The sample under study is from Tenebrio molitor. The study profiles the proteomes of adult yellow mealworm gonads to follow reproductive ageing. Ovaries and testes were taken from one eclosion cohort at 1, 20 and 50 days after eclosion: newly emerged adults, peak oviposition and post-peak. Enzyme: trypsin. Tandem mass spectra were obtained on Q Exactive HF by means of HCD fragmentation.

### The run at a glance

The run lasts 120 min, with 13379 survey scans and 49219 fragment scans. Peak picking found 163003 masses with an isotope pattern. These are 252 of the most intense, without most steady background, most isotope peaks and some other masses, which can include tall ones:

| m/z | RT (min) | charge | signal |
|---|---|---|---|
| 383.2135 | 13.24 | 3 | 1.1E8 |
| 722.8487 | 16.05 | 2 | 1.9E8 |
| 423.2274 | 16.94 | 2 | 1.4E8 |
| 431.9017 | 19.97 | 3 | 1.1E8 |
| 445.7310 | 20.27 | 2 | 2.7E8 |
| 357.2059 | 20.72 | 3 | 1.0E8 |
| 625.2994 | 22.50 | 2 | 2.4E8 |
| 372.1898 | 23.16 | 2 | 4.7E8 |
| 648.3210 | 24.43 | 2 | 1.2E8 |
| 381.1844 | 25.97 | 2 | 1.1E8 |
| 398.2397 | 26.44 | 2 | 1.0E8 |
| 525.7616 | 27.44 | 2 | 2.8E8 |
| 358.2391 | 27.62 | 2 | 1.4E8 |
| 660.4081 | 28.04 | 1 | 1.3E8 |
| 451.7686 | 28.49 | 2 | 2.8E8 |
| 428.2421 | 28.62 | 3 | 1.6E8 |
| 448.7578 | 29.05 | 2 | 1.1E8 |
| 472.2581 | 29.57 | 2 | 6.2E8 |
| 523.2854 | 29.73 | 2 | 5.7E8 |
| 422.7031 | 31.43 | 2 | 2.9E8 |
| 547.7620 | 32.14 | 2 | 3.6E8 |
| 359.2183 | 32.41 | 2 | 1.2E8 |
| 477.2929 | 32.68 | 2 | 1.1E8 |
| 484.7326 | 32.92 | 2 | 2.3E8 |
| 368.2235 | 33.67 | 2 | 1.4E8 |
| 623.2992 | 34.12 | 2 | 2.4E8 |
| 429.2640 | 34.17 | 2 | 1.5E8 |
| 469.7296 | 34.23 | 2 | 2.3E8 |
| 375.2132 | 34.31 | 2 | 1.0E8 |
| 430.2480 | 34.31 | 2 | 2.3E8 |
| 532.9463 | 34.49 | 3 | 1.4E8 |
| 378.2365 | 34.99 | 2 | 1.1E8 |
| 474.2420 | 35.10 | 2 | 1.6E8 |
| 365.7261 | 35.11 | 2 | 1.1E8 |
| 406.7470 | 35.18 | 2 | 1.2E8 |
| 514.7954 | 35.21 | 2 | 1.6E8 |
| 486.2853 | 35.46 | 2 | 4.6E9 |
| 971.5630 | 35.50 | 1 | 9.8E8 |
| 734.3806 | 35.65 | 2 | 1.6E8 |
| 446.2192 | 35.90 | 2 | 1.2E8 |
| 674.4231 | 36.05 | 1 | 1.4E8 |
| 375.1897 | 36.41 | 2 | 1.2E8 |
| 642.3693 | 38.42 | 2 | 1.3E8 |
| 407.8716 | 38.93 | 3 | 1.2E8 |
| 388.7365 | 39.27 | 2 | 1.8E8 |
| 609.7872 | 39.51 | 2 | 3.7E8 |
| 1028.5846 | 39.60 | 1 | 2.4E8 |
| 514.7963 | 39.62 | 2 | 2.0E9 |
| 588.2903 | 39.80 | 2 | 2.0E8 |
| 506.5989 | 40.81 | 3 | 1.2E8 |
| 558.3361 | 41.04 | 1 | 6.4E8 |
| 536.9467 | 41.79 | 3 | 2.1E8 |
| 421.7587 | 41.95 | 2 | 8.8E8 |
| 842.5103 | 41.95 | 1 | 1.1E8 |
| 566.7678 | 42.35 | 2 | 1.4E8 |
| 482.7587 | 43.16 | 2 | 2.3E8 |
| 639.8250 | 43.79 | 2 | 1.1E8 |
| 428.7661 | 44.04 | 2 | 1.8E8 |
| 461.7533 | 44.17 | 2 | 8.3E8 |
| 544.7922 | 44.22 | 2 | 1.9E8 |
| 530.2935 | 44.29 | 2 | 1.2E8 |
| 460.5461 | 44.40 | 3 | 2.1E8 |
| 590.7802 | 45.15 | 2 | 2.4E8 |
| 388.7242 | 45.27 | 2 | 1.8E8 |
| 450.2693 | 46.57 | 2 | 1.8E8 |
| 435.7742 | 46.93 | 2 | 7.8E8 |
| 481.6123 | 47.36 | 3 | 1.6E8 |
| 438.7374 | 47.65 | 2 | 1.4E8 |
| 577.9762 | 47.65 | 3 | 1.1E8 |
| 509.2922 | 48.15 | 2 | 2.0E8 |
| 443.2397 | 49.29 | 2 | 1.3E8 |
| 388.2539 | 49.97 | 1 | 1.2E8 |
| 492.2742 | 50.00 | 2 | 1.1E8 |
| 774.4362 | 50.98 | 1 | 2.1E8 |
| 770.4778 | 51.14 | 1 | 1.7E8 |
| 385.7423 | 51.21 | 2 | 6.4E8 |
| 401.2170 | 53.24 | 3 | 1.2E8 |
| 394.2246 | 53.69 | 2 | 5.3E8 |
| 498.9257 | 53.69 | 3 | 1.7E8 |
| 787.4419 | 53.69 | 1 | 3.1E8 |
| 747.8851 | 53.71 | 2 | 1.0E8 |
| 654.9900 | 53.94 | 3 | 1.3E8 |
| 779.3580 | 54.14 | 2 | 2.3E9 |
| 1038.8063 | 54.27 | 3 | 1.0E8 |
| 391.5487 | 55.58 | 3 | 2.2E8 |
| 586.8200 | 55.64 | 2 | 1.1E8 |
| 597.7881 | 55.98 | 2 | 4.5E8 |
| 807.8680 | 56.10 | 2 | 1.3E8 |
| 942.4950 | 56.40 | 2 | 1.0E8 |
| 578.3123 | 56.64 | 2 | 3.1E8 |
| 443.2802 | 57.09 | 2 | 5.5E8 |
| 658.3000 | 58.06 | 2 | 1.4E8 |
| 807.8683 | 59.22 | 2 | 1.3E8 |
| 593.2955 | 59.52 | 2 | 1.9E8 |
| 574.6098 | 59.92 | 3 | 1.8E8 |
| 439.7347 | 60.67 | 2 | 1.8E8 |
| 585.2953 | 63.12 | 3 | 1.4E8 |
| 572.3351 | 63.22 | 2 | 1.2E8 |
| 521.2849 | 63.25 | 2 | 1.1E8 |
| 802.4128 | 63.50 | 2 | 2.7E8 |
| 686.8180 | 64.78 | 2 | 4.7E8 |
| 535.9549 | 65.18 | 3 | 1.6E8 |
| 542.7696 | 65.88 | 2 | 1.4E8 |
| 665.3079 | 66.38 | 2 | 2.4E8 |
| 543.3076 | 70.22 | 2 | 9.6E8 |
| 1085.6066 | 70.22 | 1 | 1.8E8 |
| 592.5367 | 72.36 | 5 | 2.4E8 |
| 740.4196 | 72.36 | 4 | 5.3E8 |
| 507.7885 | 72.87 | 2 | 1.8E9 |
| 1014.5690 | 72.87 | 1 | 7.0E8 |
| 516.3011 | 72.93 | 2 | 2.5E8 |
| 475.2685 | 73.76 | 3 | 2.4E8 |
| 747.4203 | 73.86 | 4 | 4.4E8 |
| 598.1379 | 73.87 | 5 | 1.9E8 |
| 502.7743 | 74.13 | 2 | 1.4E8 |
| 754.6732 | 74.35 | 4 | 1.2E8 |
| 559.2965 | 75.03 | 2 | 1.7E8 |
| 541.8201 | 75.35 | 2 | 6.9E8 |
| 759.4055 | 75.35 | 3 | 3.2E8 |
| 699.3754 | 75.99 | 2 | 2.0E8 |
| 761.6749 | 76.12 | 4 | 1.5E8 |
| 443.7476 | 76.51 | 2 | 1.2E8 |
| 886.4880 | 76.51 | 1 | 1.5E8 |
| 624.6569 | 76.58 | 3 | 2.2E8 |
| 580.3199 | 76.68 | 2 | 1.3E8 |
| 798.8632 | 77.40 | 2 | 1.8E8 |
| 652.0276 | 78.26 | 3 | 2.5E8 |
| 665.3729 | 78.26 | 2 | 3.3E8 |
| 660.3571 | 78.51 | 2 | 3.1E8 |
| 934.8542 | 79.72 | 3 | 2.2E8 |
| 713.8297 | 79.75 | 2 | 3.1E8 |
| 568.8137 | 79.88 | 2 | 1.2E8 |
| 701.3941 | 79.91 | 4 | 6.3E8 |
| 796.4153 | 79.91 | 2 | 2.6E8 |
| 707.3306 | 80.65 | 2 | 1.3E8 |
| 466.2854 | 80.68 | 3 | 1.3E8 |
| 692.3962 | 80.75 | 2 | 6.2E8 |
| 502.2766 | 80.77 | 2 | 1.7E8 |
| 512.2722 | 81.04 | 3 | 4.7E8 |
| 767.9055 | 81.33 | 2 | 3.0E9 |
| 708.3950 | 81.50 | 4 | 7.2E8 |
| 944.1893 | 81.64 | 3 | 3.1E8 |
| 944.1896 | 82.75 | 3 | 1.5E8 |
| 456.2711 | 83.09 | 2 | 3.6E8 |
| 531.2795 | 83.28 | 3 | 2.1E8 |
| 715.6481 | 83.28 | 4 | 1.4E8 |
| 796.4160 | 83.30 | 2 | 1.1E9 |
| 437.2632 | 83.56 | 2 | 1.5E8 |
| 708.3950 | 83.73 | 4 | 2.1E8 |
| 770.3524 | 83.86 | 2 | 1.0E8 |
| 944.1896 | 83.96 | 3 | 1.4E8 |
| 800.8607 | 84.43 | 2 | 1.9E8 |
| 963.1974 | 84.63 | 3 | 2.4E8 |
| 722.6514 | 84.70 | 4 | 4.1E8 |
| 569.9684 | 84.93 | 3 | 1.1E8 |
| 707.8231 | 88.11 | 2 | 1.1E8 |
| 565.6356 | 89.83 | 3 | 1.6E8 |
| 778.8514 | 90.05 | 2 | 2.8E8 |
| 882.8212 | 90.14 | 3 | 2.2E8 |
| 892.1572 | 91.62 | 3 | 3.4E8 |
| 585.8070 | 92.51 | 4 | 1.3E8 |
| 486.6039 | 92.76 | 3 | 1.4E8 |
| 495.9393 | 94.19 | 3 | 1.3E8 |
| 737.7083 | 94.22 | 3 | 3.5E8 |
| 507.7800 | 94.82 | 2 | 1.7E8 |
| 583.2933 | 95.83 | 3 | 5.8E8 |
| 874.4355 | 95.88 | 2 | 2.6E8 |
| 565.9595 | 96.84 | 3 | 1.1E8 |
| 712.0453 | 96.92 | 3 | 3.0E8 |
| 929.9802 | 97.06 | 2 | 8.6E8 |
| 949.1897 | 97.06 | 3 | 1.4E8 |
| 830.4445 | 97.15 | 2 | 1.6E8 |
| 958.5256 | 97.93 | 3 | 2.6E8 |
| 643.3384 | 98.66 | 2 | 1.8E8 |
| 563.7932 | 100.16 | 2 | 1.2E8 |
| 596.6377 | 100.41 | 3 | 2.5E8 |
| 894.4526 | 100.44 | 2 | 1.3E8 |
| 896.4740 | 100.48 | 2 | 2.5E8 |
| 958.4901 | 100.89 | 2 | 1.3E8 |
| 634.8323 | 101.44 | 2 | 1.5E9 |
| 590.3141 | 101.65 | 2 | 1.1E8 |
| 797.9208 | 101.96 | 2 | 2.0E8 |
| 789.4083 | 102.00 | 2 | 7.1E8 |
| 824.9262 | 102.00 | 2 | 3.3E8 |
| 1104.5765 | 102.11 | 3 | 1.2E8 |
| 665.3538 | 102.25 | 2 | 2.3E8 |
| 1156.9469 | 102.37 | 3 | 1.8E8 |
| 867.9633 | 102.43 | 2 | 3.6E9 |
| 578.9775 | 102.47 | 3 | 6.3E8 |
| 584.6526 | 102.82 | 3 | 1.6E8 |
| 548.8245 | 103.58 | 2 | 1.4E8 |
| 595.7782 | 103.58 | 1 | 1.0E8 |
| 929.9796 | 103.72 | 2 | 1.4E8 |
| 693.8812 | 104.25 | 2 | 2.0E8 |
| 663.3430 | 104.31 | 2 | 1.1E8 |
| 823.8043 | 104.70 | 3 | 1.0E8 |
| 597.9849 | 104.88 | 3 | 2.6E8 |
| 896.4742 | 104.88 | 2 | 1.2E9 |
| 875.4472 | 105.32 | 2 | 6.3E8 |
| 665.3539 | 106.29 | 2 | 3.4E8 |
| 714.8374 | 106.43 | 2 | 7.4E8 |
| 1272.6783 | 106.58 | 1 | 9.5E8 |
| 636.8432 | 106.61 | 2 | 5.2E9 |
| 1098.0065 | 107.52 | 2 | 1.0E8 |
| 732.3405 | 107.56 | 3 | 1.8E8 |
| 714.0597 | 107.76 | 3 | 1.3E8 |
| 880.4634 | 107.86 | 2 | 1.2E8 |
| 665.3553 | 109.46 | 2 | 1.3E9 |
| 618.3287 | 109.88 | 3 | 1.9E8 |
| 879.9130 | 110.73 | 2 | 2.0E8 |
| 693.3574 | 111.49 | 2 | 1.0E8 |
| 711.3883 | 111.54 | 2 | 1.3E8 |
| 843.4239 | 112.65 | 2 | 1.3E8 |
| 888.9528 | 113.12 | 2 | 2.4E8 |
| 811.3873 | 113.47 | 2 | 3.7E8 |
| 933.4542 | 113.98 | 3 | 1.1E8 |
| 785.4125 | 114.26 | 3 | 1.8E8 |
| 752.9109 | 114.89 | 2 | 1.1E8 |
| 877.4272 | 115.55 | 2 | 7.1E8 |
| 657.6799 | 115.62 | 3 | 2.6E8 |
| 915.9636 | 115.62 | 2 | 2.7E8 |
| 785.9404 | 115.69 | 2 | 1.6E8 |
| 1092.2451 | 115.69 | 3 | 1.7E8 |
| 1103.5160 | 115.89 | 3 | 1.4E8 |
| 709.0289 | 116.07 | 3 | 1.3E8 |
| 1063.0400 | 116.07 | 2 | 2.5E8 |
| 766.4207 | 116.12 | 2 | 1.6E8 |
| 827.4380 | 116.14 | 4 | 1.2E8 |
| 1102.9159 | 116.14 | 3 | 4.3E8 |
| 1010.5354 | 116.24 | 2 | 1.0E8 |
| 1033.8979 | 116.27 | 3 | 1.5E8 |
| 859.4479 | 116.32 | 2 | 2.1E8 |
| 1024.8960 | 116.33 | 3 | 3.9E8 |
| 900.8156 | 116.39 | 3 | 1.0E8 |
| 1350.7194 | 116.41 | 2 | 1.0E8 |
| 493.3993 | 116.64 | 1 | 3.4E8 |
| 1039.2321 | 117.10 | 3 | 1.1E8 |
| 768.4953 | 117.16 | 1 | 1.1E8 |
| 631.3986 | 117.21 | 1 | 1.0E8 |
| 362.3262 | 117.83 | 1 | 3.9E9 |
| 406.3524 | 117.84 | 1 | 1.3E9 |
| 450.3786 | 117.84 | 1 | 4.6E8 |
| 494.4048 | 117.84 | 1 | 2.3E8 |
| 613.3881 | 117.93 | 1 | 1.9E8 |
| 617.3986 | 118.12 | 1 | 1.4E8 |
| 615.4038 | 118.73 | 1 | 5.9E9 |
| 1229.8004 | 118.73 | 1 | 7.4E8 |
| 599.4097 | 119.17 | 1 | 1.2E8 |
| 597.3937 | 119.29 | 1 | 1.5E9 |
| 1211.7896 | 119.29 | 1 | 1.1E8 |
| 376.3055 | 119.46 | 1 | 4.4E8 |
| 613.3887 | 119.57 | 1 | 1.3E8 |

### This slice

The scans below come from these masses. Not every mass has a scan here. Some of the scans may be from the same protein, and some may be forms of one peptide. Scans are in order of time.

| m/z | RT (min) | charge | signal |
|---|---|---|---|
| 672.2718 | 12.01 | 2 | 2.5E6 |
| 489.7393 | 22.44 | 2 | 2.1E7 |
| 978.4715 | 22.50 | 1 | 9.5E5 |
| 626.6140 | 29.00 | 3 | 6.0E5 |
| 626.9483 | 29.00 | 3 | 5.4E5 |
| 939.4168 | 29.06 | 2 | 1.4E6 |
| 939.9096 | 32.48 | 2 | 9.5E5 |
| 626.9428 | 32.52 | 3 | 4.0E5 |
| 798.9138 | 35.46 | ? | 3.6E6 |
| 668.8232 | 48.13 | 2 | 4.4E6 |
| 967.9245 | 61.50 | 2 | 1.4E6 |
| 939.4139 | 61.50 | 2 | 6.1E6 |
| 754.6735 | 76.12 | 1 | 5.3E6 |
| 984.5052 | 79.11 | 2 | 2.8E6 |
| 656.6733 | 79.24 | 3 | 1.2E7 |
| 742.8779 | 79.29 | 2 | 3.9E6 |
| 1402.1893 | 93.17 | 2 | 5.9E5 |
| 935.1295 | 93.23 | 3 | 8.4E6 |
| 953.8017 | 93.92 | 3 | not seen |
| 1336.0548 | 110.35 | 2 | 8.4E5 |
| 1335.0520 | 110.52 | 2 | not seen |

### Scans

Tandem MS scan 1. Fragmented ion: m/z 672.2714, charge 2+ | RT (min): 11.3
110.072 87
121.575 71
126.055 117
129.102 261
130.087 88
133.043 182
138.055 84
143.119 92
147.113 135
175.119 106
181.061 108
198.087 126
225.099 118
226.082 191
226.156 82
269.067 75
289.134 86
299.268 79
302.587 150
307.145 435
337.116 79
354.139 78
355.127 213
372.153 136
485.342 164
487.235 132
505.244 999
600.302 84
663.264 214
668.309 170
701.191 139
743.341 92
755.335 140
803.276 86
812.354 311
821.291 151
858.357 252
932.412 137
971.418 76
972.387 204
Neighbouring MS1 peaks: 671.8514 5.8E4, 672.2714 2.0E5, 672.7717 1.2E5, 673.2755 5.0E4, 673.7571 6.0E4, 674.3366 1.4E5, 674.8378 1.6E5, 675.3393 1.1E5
Labelled peaks: 147.113: y1 +K, 307.145: y2 +C[Carbamidomethyl], 505.244: y4 +PT, 668.309: y5 +Y, 755.335: y6 +S, 812.354: y7 +G, 972.387: y8 +C[Carbamidomethyl], 372.153: b3 +QNE, 129.102: y1-H2O, 130.087: y1-NH3, 289.134: y2-H2O, 487.235: y4-H2O, 225.099: b2-H2O, 226.082: b2-NH3, 354.139: b3-H2O, 355.127: b3-NH3, 821.291: b7-H2O, 663.264: p-H2O^2, 133.043: imm C(cam)
First choice: QNEC[Carbamidomethyl]GSYPTC[Carbamidomethyl]K
Match confidence: near certain, 99%
Other candidates: none in contention
Source protein: Uncharacterized protein (GEV33_007796, A0A8J6HHZ0)

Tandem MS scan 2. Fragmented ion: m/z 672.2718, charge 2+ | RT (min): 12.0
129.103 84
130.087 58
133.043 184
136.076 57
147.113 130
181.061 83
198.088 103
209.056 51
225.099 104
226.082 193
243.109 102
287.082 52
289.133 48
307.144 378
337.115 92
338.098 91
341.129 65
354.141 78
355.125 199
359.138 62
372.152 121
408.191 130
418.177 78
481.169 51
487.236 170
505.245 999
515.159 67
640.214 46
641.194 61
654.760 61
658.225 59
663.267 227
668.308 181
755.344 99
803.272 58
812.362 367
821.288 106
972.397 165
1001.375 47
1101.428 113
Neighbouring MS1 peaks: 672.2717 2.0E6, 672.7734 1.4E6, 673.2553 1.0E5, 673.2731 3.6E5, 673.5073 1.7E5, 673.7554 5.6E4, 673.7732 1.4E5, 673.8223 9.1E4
Same precursor as scan 1. The peaks in common include that scan's b3, y1, y2, y4, y5, y6, y7 and y8.
Labelled peaks: 147.113: y1 +K, 307.144: y2 +C[Carbamidomethyl], 408.191: y3 +T, 505.245: y4 +P, 668.308: y5 +Y, 755.344: y6 +S, 812.362: y7 +G, 972.397: y8 +C[Carbamidomethyl], 1101.428: y9 +E, 243.109: b2 +QN, 372.152: b3 +E, 129.103: y1-H2O, 130.087: y1-NH3, 289.133: y2-H2O, 487.236: y4-H2O, 225.099: b2-H2O, 226.082: b2-NH3, 354.141: b3-H2O, 355.125: b3-NH3, 515.159: b4-NH3, 658.225: b6-H2O, 821.288: b7-H2O, 663.267: p-H2O^2, 341.129: internal PTC[Carbamidomethyl]-H2O, 359.138: internal PTC[Carbamidomethyl], 133.043: imm C(cam), 136.076: imm Y
First choice: QNEC[Carbamidomethyl]GSYPTC[Carbamidomethyl]K
Match confidence: near certain, 99%
Other candidates: none in contention
Source protein: Uncharacterized protein (GEV33_007796, A0A8J6HHZ0)

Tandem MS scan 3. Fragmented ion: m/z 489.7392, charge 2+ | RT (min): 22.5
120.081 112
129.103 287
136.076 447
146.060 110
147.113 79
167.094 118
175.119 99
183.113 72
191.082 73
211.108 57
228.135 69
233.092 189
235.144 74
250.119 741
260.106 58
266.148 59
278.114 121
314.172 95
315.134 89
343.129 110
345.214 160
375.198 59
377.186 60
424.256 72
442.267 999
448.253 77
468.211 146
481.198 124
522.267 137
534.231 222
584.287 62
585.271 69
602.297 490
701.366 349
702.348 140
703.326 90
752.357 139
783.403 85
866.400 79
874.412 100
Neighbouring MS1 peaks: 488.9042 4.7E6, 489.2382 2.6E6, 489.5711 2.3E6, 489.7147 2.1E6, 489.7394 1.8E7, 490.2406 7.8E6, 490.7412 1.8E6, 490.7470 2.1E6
Labelled peaks: 147.113: y1 +K, 345.214: y3 +PT, 442.267: y4 +P, 602.297: y5 +C[Carbamidomethyl], 701.366: y6 +V, 278.114: b2 +NY, 377.186: b3 +V, 129.103: y1-H2O, 424.256: y4-H2O, 584.287: y5-H2O, 585.271: y5-NH3, 260.106: b2-H2O, 250.119: a2, 136.076: imm Y
First choice: NYVC[Carbamidomethyl]PPTK
Match confidence: near certain, 99%
Other candidates: none in contention
Source protein: Uncharacterized protein (GEV33_007796, A0A8J6HHZ0)

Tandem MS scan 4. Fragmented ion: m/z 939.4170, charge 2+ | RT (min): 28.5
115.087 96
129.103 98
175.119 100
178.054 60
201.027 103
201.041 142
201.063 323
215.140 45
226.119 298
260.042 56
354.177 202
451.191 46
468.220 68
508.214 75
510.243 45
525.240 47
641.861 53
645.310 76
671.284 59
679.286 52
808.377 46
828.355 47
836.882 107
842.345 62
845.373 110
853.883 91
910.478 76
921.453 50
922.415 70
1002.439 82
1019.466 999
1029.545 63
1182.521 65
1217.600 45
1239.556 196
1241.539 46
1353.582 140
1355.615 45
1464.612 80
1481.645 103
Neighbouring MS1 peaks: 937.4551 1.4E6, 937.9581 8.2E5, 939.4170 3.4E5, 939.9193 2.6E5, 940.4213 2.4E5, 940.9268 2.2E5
Labelled peaks: 175.119: y1 +R, 645.310: y5, 808.377: y6 +Y, 922.415: y7 +N, 1019.466: y8 +P, 510.243: y8^2, 1182.521: y9 +Y, 1239.556: y10 +G, 1353.582: y11 +N, 1481.645: y12 +Q, 853.883: y14^2 +PQ, 525.240: b5, 1002.439: y8-NH3, 1464.612: y12-NH3, 845.373: y14-NH3^2, 508.214: b5-NH3, 679.286: b7-NH3, 842.345: b8-NH3, 226.119: internal PQ, 354.177: internal PQQ, 468.220: internal NPQQ
First choice: GNPQQNGYPNYNNNQR
Match confidence: near certain, 99%
Other candidates: none in contention
Source protein: Uncharacterized protein (GEV33_007796, A0A8J6HHZ0)

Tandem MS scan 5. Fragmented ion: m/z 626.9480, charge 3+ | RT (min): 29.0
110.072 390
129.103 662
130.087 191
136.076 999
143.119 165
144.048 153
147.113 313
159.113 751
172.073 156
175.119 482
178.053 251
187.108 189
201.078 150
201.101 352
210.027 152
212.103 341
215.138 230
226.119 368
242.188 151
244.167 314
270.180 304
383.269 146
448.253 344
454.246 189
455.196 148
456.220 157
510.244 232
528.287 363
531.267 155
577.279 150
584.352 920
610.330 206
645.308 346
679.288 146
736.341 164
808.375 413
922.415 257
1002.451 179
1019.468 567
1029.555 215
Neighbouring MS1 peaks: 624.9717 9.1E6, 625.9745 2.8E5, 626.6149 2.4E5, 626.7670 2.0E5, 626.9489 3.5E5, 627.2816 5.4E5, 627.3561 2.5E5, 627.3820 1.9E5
Labelled peaks: 175.119: y1 +R, 531.267: y4 +NNQ, 645.308: y5 +N, 808.375: y6 +Y, 922.415: y7 +N, 1019.468: y8 +P, 510.244: y8^2, 172.073: b2 +GN, 1002.451: y8-NH3, 679.288: b7-NH3, 136.076: imm Y
First choice: GNPQQNGYPNYNNNQR at M+1
Match confidence: very likely, 90%
Other candidates: none in contention
Source protein: Uncharacterized protein (GEV33_007796, A0A8J6HHZ0)

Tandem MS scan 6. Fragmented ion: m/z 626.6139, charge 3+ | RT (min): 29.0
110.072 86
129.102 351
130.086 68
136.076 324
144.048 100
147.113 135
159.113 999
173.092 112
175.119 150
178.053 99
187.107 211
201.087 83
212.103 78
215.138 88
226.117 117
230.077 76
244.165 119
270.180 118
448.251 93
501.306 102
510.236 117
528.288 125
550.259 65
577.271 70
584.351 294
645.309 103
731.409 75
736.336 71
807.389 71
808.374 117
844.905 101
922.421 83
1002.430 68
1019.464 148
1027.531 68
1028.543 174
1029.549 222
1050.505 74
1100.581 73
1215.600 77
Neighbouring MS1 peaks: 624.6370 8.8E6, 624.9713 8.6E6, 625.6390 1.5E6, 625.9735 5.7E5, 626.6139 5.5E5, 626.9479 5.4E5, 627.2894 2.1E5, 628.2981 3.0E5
Same neutral mass as scan 4, at another charge and at about the same time. Recurring here: scan 4's y1, y5, y6, y7, y8 and y8^2.
Labelled peaks: 175.119: y1 +R, 645.309: y5, 808.374: y6 +Y, 922.421: y7 +N, 1019.464: y8 +P, 510.236: y8^2, 1002.430: y8-NH3, 136.076: imm Y
First choice: GNPQQNGYPNYNNNQR
Match confidence: very likely, 90%
Other candidates: none in contention
Source protein: Uncharacterized protein (GEV33_007796, A0A8J6HHZ0)

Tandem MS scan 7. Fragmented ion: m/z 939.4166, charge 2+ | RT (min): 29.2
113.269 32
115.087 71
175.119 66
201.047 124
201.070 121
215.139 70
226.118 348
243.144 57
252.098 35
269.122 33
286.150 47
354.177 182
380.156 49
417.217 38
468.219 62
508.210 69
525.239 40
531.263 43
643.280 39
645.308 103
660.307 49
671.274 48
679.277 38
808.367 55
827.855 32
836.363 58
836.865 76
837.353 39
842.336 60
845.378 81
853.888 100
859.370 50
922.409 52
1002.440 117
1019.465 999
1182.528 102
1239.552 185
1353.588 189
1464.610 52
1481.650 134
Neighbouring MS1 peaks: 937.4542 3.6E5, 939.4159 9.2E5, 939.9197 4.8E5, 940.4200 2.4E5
The same precursor as scan 4. Recurring here: scan 4's y6, y7, y8, y9, y10, y11, y12 and y14^2.
Labelled peaks: 175.119: y1 +R, 417.217: y3 +NQ, 531.263: y4 +N, 645.308: y5 +N, 808.367: y6 +Y, 922.409: y7 +N, 1019.465: y8 +P, 1182.528: y9 +Y, 1239.552: y10 +G, 1353.588: y11 +N, 1481.650: y12 +Q, 853.888: y14^2 +PQ, 269.122: b3 +GNP, 525.239: b5 +QQ, 859.370: b8 +NGY, 286.150: y2-NH3, 1002.440: y8-NH3, 1464.610: y12-NH3, 845.378: y14-NH3^2, 252.098: b3-NH3, 380.156: b4-NH3, 508.210: b5-NH3, 679.277: b7-NH3, 842.336: b8-NH3, 226.118: internal PQ, 354.177: internal PQQ, 468.219: internal NPQQ
First choice: GNPQQNGYPNYNNNQR
Match confidence: near certain, 99%
Other candidates: none in contention
Source protein: Uncharacterized protein (GEV33_007796, A0A8J6HHZ0)

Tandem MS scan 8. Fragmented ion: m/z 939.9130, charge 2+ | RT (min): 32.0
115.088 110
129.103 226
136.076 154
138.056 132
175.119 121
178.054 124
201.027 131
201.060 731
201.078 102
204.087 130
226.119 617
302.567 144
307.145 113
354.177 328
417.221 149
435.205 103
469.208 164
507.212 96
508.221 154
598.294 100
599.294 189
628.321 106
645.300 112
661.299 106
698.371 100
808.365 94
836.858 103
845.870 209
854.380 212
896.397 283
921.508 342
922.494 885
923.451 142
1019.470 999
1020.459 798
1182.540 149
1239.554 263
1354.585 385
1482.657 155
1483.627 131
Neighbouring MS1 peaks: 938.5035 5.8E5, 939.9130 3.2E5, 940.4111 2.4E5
Against scan 6, this peptide measures about 0.99 Da heavier. The peaks in common include scan 6's y1, y5, y6 and y8.
Labelled peaks: 175.119: y1 +R, 417.221: y3 +NQ, 645.300: y5 +NN, 808.365: y6 +Y, 1019.470: y8 +PN, 1182.540: y9 +Y, 1239.554: y10 +G, 1354.585: y11 +N[Deamidated], 1482.657: y12 +Q, 854.380: y14^2 +PQ, 845.870: y14-NH3^2, 508.221: b5-NH3, 354.177: internal PQQ, 469.208: internal PQQN[Deamidated], 136.076: imm Y
First choice: GNPQQN[Deamidated]GYPNYNNNQR
Match confidence: near certain, 99%
Other candidates: none in contention
Source protein: Uncharacterized protein (GEV33_007796, A0A8J6HHZ0)

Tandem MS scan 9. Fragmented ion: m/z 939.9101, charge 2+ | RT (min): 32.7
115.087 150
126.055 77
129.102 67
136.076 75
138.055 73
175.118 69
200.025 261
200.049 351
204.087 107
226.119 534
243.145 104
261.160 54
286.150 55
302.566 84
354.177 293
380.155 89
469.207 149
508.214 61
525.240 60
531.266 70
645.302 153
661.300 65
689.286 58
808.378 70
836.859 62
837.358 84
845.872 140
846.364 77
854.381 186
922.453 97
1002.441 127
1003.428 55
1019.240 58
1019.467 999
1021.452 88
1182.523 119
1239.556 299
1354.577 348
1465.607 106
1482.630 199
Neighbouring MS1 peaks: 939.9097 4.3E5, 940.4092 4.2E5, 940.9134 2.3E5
Same precursor as scan 8. Recurring here: scan 8's y5, y6, y8, y9, y10, y11, y12 and y14^2.
Labelled peaks: 175.118: y1 +R, 531.266: y4 +NNQ, 645.302: y5 +N, 808.378: y6 +Y, 1019.467: y8 +PN, 1182.523: y9 +Y, 1239.556: y10 +G, 1354.577: y11 +N[Deamidated], 1482.630: y12 +Q, 854.381: y14^2 +PQ, 525.240: b5, 286.150: y2-NH3, 1002.441: y8-NH3, 1465.607: y12-NH3, 845.872: y14-NH3^2, 380.155: b4-NH3, 508.214: b5-NH3, 226.119: internal PQ, 354.177: internal PQQ, 469.207: internal PQQN[Deamidated], 689.286: internal PQQN[Deamidated]GY, 136.076: imm Y
First choice: GNPQQN[Deamidated]GYPNYNNNQR
Match confidence: near certain, 99%
Other candidates: none in contention
Source protein: Uncharacterized protein (GEV33_007796, A0A8J6HHZ0)

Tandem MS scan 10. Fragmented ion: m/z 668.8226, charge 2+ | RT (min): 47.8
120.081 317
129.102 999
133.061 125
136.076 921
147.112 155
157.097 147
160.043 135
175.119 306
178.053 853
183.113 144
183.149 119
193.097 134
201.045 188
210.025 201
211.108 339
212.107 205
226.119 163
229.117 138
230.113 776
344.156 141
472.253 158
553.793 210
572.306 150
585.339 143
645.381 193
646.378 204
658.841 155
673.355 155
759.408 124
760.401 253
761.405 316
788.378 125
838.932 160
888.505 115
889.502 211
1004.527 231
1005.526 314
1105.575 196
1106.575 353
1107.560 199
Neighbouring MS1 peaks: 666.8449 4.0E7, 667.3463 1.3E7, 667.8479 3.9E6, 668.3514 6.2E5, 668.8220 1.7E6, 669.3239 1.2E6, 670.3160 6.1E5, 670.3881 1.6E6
Labelled peaks: 133.061: y1 +N, 230.113: y2 +P, 344.156: y3 +N, 472.253: y4 +K, 585.339: y5 +L, 157.097: b2 +VG, 129.102: a2, 136.076: imm Y
First choice: VGYDTSELKNPN
Match confidence: near certain, 99%
Other candidates: none in contention
Source protein: Uncharacterized protein (GEV33_007796, A0A8J6HHZ0)

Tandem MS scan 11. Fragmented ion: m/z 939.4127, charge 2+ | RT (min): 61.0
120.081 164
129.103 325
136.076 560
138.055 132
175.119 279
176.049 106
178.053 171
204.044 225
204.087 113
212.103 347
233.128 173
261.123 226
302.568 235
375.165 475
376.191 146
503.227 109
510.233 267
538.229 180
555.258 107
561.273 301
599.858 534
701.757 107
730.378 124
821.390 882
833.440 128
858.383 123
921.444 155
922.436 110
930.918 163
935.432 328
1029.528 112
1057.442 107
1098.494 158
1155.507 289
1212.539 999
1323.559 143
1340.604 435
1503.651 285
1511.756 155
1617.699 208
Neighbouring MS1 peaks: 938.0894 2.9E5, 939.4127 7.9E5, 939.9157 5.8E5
Labelled peaks: 175.119: y1 +R, 376.191: y3 +SN, 561.273: y5 +GQ, 821.390: y7 +PY, 935.432: y8 +N, 1098.494: y9 +Y, 1155.507: y10 +G, 1212.539: y11 +G, 1340.604: y12 +Q, 1503.651: y13 +Y, 1617.699: y14 +N, 261.123: b2 +YP, 375.165: b3 +N, 538.229: b4 +Y, 1057.442: b9, 1323.559: y12-NH3, 233.128: a2, 510.233: a4, 212.103: internal PN, 503.227: internal PNYQ, 136.076: imm Y
First choice: YPNYQGGYNPYGQSNR
Match confidence: near certain, 99%
Other candidates: none in contention
Source protein: Uncharacterized protein (GEV33_007796, A0A8J6HHZ0)

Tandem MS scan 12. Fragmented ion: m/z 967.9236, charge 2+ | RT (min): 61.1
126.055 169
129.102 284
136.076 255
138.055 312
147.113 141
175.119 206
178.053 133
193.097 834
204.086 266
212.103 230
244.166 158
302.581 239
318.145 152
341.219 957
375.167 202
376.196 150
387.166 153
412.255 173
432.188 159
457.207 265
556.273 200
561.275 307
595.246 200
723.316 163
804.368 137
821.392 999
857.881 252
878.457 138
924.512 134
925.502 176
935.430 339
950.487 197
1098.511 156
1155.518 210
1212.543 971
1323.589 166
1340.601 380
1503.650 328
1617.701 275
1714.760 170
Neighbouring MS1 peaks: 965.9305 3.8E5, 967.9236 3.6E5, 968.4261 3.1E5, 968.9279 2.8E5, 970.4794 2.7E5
Relative to scan 11, this peptide measures about 57.02 Da heavier. Recurring here: scan 11's y7, y8, y9, y10, y11, y12, y13 and y14. Shifted by that mass: scan 11's b2 to 318.145, b3 to 432.188, b4 to 595.246.
Labelled peaks: 175.119: y1 +R, 376.196: y3 +SN, 561.275: y5 +GQ, 821.392: y7 +PY, 935.430: y8 +N, 1098.511: y9 +Y, 1155.518: y10 +G, 1212.543: y11 +G, 1340.601: y12 +Q, 1503.650: y13 +Y, 1617.701: y14 +N, 1714.760: y15 +P, 857.881: y15^2, 318.145: b2 +[Carbamidomethyl]-YP, 432.188: b3 +N, 595.246: b4 +Y, 723.316: b5 +Q, 804.368: y7-NH3, 1323.589: y12-NH3, 193.097: a1, 212.103: internal PN, 375.167: internal PNY, 387.166: internal GQSN, 136.076: imm Y
First choice: [Carbamidomethyl]-YPNYQGGYNPYGQSNR
Match confidence: very likely, 85%
Other candidates: none in contention
Source protein: Uncharacterized protein (GEV33_007796, A0A8J6HHZ0)

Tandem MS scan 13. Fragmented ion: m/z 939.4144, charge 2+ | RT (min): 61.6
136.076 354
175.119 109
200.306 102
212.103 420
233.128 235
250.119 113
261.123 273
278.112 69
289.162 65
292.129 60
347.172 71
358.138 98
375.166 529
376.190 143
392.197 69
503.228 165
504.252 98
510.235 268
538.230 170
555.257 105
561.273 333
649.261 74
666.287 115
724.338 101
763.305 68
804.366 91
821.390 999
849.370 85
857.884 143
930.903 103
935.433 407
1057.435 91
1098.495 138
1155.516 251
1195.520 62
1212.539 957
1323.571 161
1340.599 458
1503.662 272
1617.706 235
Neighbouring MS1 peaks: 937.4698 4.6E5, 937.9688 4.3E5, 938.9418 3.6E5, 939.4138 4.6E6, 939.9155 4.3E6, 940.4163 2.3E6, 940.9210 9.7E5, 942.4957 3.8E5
The same precursor as scan 11. The peaks in common include scan 11's y7, y8, y9, y10, y11, y12, y13 and y14.
Labelled peaks: 175.119: y1 +R, 289.162: y2 +N, 376.190: y3 +S, 504.252: y4 +Q, 561.273: y5 +G, 724.338: y6 +Y, 821.390: y7 +P, 935.433: y8 +N, 1098.495: y9 +Y, 1155.516: y10 +G, 1212.539: y11 +G, 1340.599: y12 +Q, 1503.662: y13 +Y, 1617.706: y14 +N, 857.884: y15^2 +P, 261.123: b2 +YP, 375.166: b3 +N, 538.230: b4 +Y, 666.287: b5 +Q, 1057.435: b9, 804.366: y7-NH3, 1195.520: y11-NH3, 1323.571: y12-NH3, 849.370: y15-NH3^2, 358.138: b3-NH3, 649.261: b5-NH3, 763.305: b7-NH3, 233.128: a2, 347.172: a3, 510.235: a4, 930.903: p-NH3^2, 212.103: internal PN, 250.119: internal NY-CO, 278.112: internal NY, 292.129: internal YQ, 503.228: internal PNYQ, 136.076: imm Y
First choice: YPNYQGGYNPYGQSNR
Match confidence: near certain, 99%
Other candidates: none in contention
Source protein: Uncharacterized protein (GEV33_007796, A0A8J6HHZ0)

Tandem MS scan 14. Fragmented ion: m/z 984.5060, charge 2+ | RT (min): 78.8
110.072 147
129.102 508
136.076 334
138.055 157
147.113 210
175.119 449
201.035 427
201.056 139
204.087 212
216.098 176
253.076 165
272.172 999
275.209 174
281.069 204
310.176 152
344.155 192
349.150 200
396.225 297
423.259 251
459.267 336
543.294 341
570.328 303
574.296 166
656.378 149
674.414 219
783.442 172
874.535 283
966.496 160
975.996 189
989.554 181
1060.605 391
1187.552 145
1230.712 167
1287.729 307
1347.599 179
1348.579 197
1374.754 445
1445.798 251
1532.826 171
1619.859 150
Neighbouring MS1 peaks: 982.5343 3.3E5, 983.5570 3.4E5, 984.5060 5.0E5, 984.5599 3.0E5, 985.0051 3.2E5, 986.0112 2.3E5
Labelled peaks: 147.113: y1 +K, 275.209: y2 +K, 674.414: y6, 874.535: y8 +SI, 989.554: y9 +D, 1060.605: y10 +A, 1230.712: y12 +GI, 1287.729: y13 +G, 1374.754: y14 +S, 1445.798: y15 +A, 1532.826: y16 +S, 1619.859: y17 +S, 349.150: b3 +YGQ, 129.102: y1-H2O, 975.996: p-NH3^2, 216.098: internal ASG, 136.076: imm Y
First choice: YGQSSASGGIADSITNALKK
Match confidence: near certain, 99%
Other candidates: none in contention
Source protein: Uncharacterized protein (GEV33_007796, A0A8J6HHZ0)

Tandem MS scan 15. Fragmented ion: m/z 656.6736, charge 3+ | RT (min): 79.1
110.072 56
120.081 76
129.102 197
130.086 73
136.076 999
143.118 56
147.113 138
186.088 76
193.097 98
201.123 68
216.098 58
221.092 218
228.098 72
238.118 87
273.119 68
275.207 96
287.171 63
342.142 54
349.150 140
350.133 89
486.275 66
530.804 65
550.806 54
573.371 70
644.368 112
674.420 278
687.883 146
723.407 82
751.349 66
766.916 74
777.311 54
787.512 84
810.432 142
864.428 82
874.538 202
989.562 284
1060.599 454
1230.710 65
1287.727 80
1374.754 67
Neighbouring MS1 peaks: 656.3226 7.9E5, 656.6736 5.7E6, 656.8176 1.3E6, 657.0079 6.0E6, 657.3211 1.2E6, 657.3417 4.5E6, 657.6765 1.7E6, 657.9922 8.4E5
The same neutral mass as scan 14, in a different charge state and at about the same time. The peaks in common include that scan's y2, y6, y8, y9, y10, y12, y13 and y14.
Labelled peaks: 147.113: y1 +K, 275.207: y2 +K, 573.371: y5 +NAL, 674.420: y6 +T, 874.538: y8 +SI, 989.562: y9 +D, 1060.599: y10 +A, 530.804: y10^2, 1230.710: y12 +GI, 1287.727: y13 +G, 644.368: y13^2, 1374.754: y14 +S, 687.883: y14^2, 723.407: y15^2 +A, 766.916: y16^2 +S, 810.432: y17^2 +S, 221.092: b2 +YG, 349.150: b3 +Q, 129.102: y1-H2O, 130.086: y1-NH3, 486.275: y9-H2O^2, 777.311: b9-H2O, 193.097: a2, 186.088: internal GQ, 201.123: internal SI, 216.098: internal QS, 273.119: internal GQS, 136.076: imm Y
First choice: YGQSSASGGIADSITNALKK
Match confidence: near certain, 99%
Other candidates: none in contention
Source protein: Uncharacterized protein (GEV33_007796, A0A8J6HHZ0)

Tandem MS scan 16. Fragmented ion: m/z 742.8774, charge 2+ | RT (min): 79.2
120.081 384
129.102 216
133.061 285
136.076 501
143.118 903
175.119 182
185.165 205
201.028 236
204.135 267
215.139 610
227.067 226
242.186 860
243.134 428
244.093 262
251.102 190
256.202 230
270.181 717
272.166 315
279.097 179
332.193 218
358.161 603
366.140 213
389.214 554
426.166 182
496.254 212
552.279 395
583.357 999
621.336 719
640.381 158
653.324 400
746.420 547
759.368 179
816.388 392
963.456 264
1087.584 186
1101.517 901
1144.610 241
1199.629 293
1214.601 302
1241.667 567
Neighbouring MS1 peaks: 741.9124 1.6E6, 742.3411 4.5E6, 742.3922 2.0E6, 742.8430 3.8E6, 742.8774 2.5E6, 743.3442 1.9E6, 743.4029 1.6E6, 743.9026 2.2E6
Labelled peaks: 175.119: y1 +R, 583.357: y5, 746.420: y6 +Y, 1087.584: y10, 1144.610: y11 +G, 1241.667: y12 +P, 621.336: y12^2, 244.093: b2 +DQ, 227.067: b2-NH3, 496.254: internal PGGGNL, 136.076: imm Y
First choice: DQPGGGNLYPTLPR
Match confidence: very likely, 90%
Other candidates: none in contention
Source protein: Uncharacterized protein (GEV33_007796, A0A8J6HHZ0)

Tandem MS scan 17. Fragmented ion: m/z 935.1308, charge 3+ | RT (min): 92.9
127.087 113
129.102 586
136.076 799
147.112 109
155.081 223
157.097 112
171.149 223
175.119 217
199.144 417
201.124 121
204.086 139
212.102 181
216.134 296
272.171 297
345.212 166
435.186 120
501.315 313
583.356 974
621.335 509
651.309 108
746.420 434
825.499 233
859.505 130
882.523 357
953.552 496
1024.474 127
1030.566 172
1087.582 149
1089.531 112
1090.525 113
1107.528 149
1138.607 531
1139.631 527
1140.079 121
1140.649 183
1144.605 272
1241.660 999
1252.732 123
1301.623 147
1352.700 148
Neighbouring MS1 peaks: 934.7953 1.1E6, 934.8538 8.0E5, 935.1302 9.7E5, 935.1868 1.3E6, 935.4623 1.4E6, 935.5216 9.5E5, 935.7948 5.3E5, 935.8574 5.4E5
Labelled peaks: 175.119: y1 +R, 272.171: y2 +P, 583.356: y5 +PTL, 746.420: y6 +Y, 859.505: y7 +L, 1030.566: y9 +GN, 1087.582: y10 +G, 1144.605: y11 +G, 1241.660: y12 +P, 621.335: y12^2, 157.097: b2 +VG, 435.186: b4 +YD, 1107.528: b10, 1352.700: y13-NH3, 651.309: b12-NH3^2, 129.102: a2, 127.087: internal PG-CO, 155.081: internal PG, 212.102: internal NP, 136.076: imm Y
First choice: VGYDTSELKNPNDQPGGGNLYPTLPR at M+1
Match confidence: very likely, 90%
Other candidates: none in contention
Source protein: Uncharacterized protein (GEV33_007796, A0A8J6HHZ0)

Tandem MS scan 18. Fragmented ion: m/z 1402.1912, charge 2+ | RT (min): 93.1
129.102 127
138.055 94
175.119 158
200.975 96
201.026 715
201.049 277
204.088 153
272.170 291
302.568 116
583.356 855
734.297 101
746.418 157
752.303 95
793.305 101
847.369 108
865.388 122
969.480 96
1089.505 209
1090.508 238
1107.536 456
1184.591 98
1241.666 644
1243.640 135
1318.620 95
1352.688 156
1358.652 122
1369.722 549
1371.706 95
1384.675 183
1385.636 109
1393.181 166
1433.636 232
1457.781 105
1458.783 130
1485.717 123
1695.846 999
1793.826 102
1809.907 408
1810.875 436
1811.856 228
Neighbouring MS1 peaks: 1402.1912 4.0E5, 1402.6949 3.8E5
Labelled peaks: 175.119: y1 +R, 272.170: y2 +P, 583.356: y5 +PTL, 746.418: y6 +Y, 1241.666: y12, 1369.722: y13 +Q, 1695.846: y16 +PND, 1809.907: y17 +N, 969.480: y18^2 +K, 1184.591: y22^2, 752.303: b7, 865.388: b8 +L, 1107.536: b10 +KN, 1318.620: b12 +PN, 1433.636: b13 +D, 1352.688: y13-NH3, 734.297: b7-H2O, 847.369: b8-H2O, 1089.505: b10-H2O, 1090.508: b10-NH3, 129.102: a2, 1393.181: p-NH3^2
First choice: VGYDTSELKNPNDQPGGGNLYPTLPR at M+1
Match confidence: very likely, 90%
Other candidates: none in contention
Source protein: Uncharacterized protein (GEV33_007796, A0A8J6HHZ0)

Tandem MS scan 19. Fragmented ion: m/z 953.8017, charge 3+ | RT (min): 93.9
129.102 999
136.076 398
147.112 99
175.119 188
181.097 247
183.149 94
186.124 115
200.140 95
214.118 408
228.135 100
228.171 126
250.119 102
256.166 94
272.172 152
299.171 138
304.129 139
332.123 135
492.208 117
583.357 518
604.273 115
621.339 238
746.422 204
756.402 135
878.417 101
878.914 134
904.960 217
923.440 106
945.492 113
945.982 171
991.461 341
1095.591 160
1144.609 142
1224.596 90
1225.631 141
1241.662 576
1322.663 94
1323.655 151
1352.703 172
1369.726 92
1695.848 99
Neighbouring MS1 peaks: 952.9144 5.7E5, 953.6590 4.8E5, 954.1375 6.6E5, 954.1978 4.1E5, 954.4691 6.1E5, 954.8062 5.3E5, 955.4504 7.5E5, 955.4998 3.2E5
Labelled peaks: 175.119: y1 +R, 272.172: y2 +P, 583.357: y5 +PTL, 746.422: y6 +Y, 1144.609: y11, 1241.662: y12 +P, 621.339: y12^2, 1369.726: y13 +Q, 1695.848: y16 +PND, 1323.655: y24^2, 214.118: b2 +[Carbamidomethyl]-VG, 492.208: b4 +YD, 1352.703: y13-NH3, 129.102: a1, 186.124: a2, 200.140: internal NL-CO, 228.135: internal NL, 136.076: imm Y
First choice: [Carbamidomethyl]-VGYDTSELKNPNDQPGGGNLYPTLPR
Match confidence: long shot, 35%
Other candidates: none in contention
Source protein: Uncharacterized protein (GEV33_007796, A0A8J6HHZ0), if the peptide is right

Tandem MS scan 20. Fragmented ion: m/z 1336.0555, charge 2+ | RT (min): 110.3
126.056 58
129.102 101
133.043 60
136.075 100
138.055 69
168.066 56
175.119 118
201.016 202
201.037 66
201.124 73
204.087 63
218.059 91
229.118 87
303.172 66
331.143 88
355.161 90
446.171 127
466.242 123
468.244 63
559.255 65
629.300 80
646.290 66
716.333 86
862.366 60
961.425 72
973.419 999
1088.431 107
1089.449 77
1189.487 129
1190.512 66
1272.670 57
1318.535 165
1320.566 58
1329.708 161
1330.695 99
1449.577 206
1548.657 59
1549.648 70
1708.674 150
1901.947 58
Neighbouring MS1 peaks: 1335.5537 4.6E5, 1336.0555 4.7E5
Labelled peaks: 175.119: y1 +R, 303.172: y2 +Q, 466.242: y3 +Y, 629.300: y4 +Y, 716.333: y5 +S, 973.419: y7 +PC[Carbamidomethyl], 1088.431: y8 +D, 1189.487: y9 +T, 1318.535: y10 +E, 1449.577: y11 +M, 1548.657: y12 +V, 1708.674: y13 +C[Carbamidomethyl], 229.118: b2 +DI, 446.171: b4 +GC[Carbamidomethyl], 559.255: b5 +L, 646.290: b6 +S, 862.366: b8 +SE, 961.425: b9 +V, 201.124: a2, 218.059: internal GC[Carbamidomethyl], 331.143: internal IGC[Carbamidomethyl], 133.043: imm C(cam), 136.075: imm Y, 1549.648: y12 13C
First choice: DIGC[Carbamidomethyl]LSSEVC[Carbamidomethyl]VMETDPC[Carbamidomethyl]SYYQR at M+2
Match confidence: near certain, 99%
Other candidates: none in contention
Source protein: Uncharacterized protein (GEV33_007796, A0A8J6HHZ0)

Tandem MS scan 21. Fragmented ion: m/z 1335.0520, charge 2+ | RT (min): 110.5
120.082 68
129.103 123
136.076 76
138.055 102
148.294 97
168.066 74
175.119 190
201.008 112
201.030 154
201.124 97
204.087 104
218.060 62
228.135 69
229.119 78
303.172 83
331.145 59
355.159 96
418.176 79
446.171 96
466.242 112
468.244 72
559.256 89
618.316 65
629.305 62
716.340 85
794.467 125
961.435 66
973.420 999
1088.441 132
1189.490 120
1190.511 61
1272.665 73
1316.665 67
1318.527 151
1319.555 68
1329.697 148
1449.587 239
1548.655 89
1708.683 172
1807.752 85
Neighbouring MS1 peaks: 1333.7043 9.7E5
Labelled peaks: 175.119: y1 +R, 466.242: y3 +YQ, 629.305: y4 +Y, 716.340: y5 +S, 973.420: y7 +PC[Carbamidomethyl], 1088.441: y8 +D, 1189.490: y9 +T, 1318.527: y10 +E, 1449.587: y11 +M, 1548.655: y12 +V, 1708.683: y13 +C[Carbamidomethyl], 1807.752: y14 +V, 229.119: b2 +DI, 446.171: b4 +GC[Carbamidomethyl], 559.256: b5 +L, 961.435: b9, 201.124: a2, 418.176: a4, 218.060: internal GC[Carbamidomethyl], 331.145: internal IGC[Carbamidomethyl], 136.076: imm Y
First choice: DIGC[Carbamidomethyl]LSSEVC[Carbamidomethyl]VMETDPC[Carbamidomethyl]SYYQR
Match confidence: near certain, 99%
Other candidates: none in contention
Source protein: Uncharacterized protein (GEV33_007796, A0A8J6HHZ0)

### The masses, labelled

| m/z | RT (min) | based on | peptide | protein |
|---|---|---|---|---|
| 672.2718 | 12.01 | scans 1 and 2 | QNEC[Carbamidomethyl]GSYPTC[Carbamidomethyl]K | Uncharacterized protein (A0A8J6HHZ0) |
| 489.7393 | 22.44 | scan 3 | NYVC[Carbamidomethyl]PPTK | Uncharacterized protein (A0A8J6HHZ0) |
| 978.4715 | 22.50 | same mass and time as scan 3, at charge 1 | NYVC[Carbamidomethyl]PPTK | Uncharacterized protein (A0A8J6HHZ0) |
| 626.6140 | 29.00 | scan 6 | GNPQQNGYPNYNNNQR | Uncharacterized protein (A0A8J6HHZ0) |
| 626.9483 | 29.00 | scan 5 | GNPQQNGYPNYNNNQR at M+1 | Uncharacterized protein (A0A8J6HHZ0) |
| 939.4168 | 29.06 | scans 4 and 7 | GNPQQNGYPNYNNNQR | Uncharacterized protein (A0A8J6HHZ0) |
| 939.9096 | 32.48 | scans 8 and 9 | GNPQQN[Deamidated]GYPNYNNNQR | Uncharacterized protein (A0A8J6HHZ0) |
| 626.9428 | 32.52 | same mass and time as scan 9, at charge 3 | GNPQQN[Deamidated]GYPNYNNNQR | Uncharacterized protein (A0A8J6HHZ0) |
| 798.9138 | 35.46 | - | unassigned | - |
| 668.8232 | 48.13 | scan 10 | VGYDTSELKNPN | Uncharacterized protein (A0A8J6HHZ0) |
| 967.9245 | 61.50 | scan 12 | [Carbamidomethyl]-YPNYQGGYNPYGQSNR | Uncharacterized protein (A0A8J6HHZ0) |
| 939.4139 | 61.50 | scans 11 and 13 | YPNYQGGYNPYGQSNR | Uncharacterized protein (A0A8J6HHZ0) |
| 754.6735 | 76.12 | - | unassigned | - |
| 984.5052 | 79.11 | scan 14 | YGQSSASGGIADSITNALKK | Uncharacterized protein (A0A8J6HHZ0) |
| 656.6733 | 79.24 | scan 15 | YGQSSASGGIADSITNALKK | Uncharacterized protein (A0A8J6HHZ0) |
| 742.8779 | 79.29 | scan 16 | DQPGGGNLYPTLPR | Uncharacterized protein (A0A8J6HHZ0) |
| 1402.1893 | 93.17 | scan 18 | VGYDTSELKNPNDQPGGGNLYPTLPR at M+1 | Uncharacterized protein (A0A8J6HHZ0) |
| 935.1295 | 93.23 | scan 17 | VGYDTSELKNPNDQPGGGNLYPTLPR at M+1 | Uncharacterized protein (A0A8J6HHZ0) |
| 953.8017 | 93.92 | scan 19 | [Carbamidomethyl]-VGYDTSELKNPNDQPGGGNLYPTLPR (only a guess) | Uncharacterized protein (A0A8J6HHZ0), if the peptide is right |
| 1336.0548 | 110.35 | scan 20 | DIGC[Carbamidomethyl]LSSEVC[Carbamidomethyl]VMETDPC[Carbamidomethyl]SYYQR at M+2 | Uncharacterized protein (A0A8J6HHZ0) |
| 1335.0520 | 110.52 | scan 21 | DIGC[Carbamidomethyl]LSSEVC[Carbamidomethyl]VMETDPC[Carbamidomethyl]SYYQR | Uncharacterized protein (A0A8J6HHZ0) |

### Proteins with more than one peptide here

- Scans 1, 2, 3, 4, 5, 6, 7, 8, 9, 10, 11, 12, 13, 14, 15, 16, 17, 18, 20 and 21: 9 peptides of Uncharacterized protein (GEV33_007796, A0A8J6HHZ0). These scans cover residues 13-45, 57-64, 85-110 and 180-231 of its 252 residues. Scan 19 may belong here too.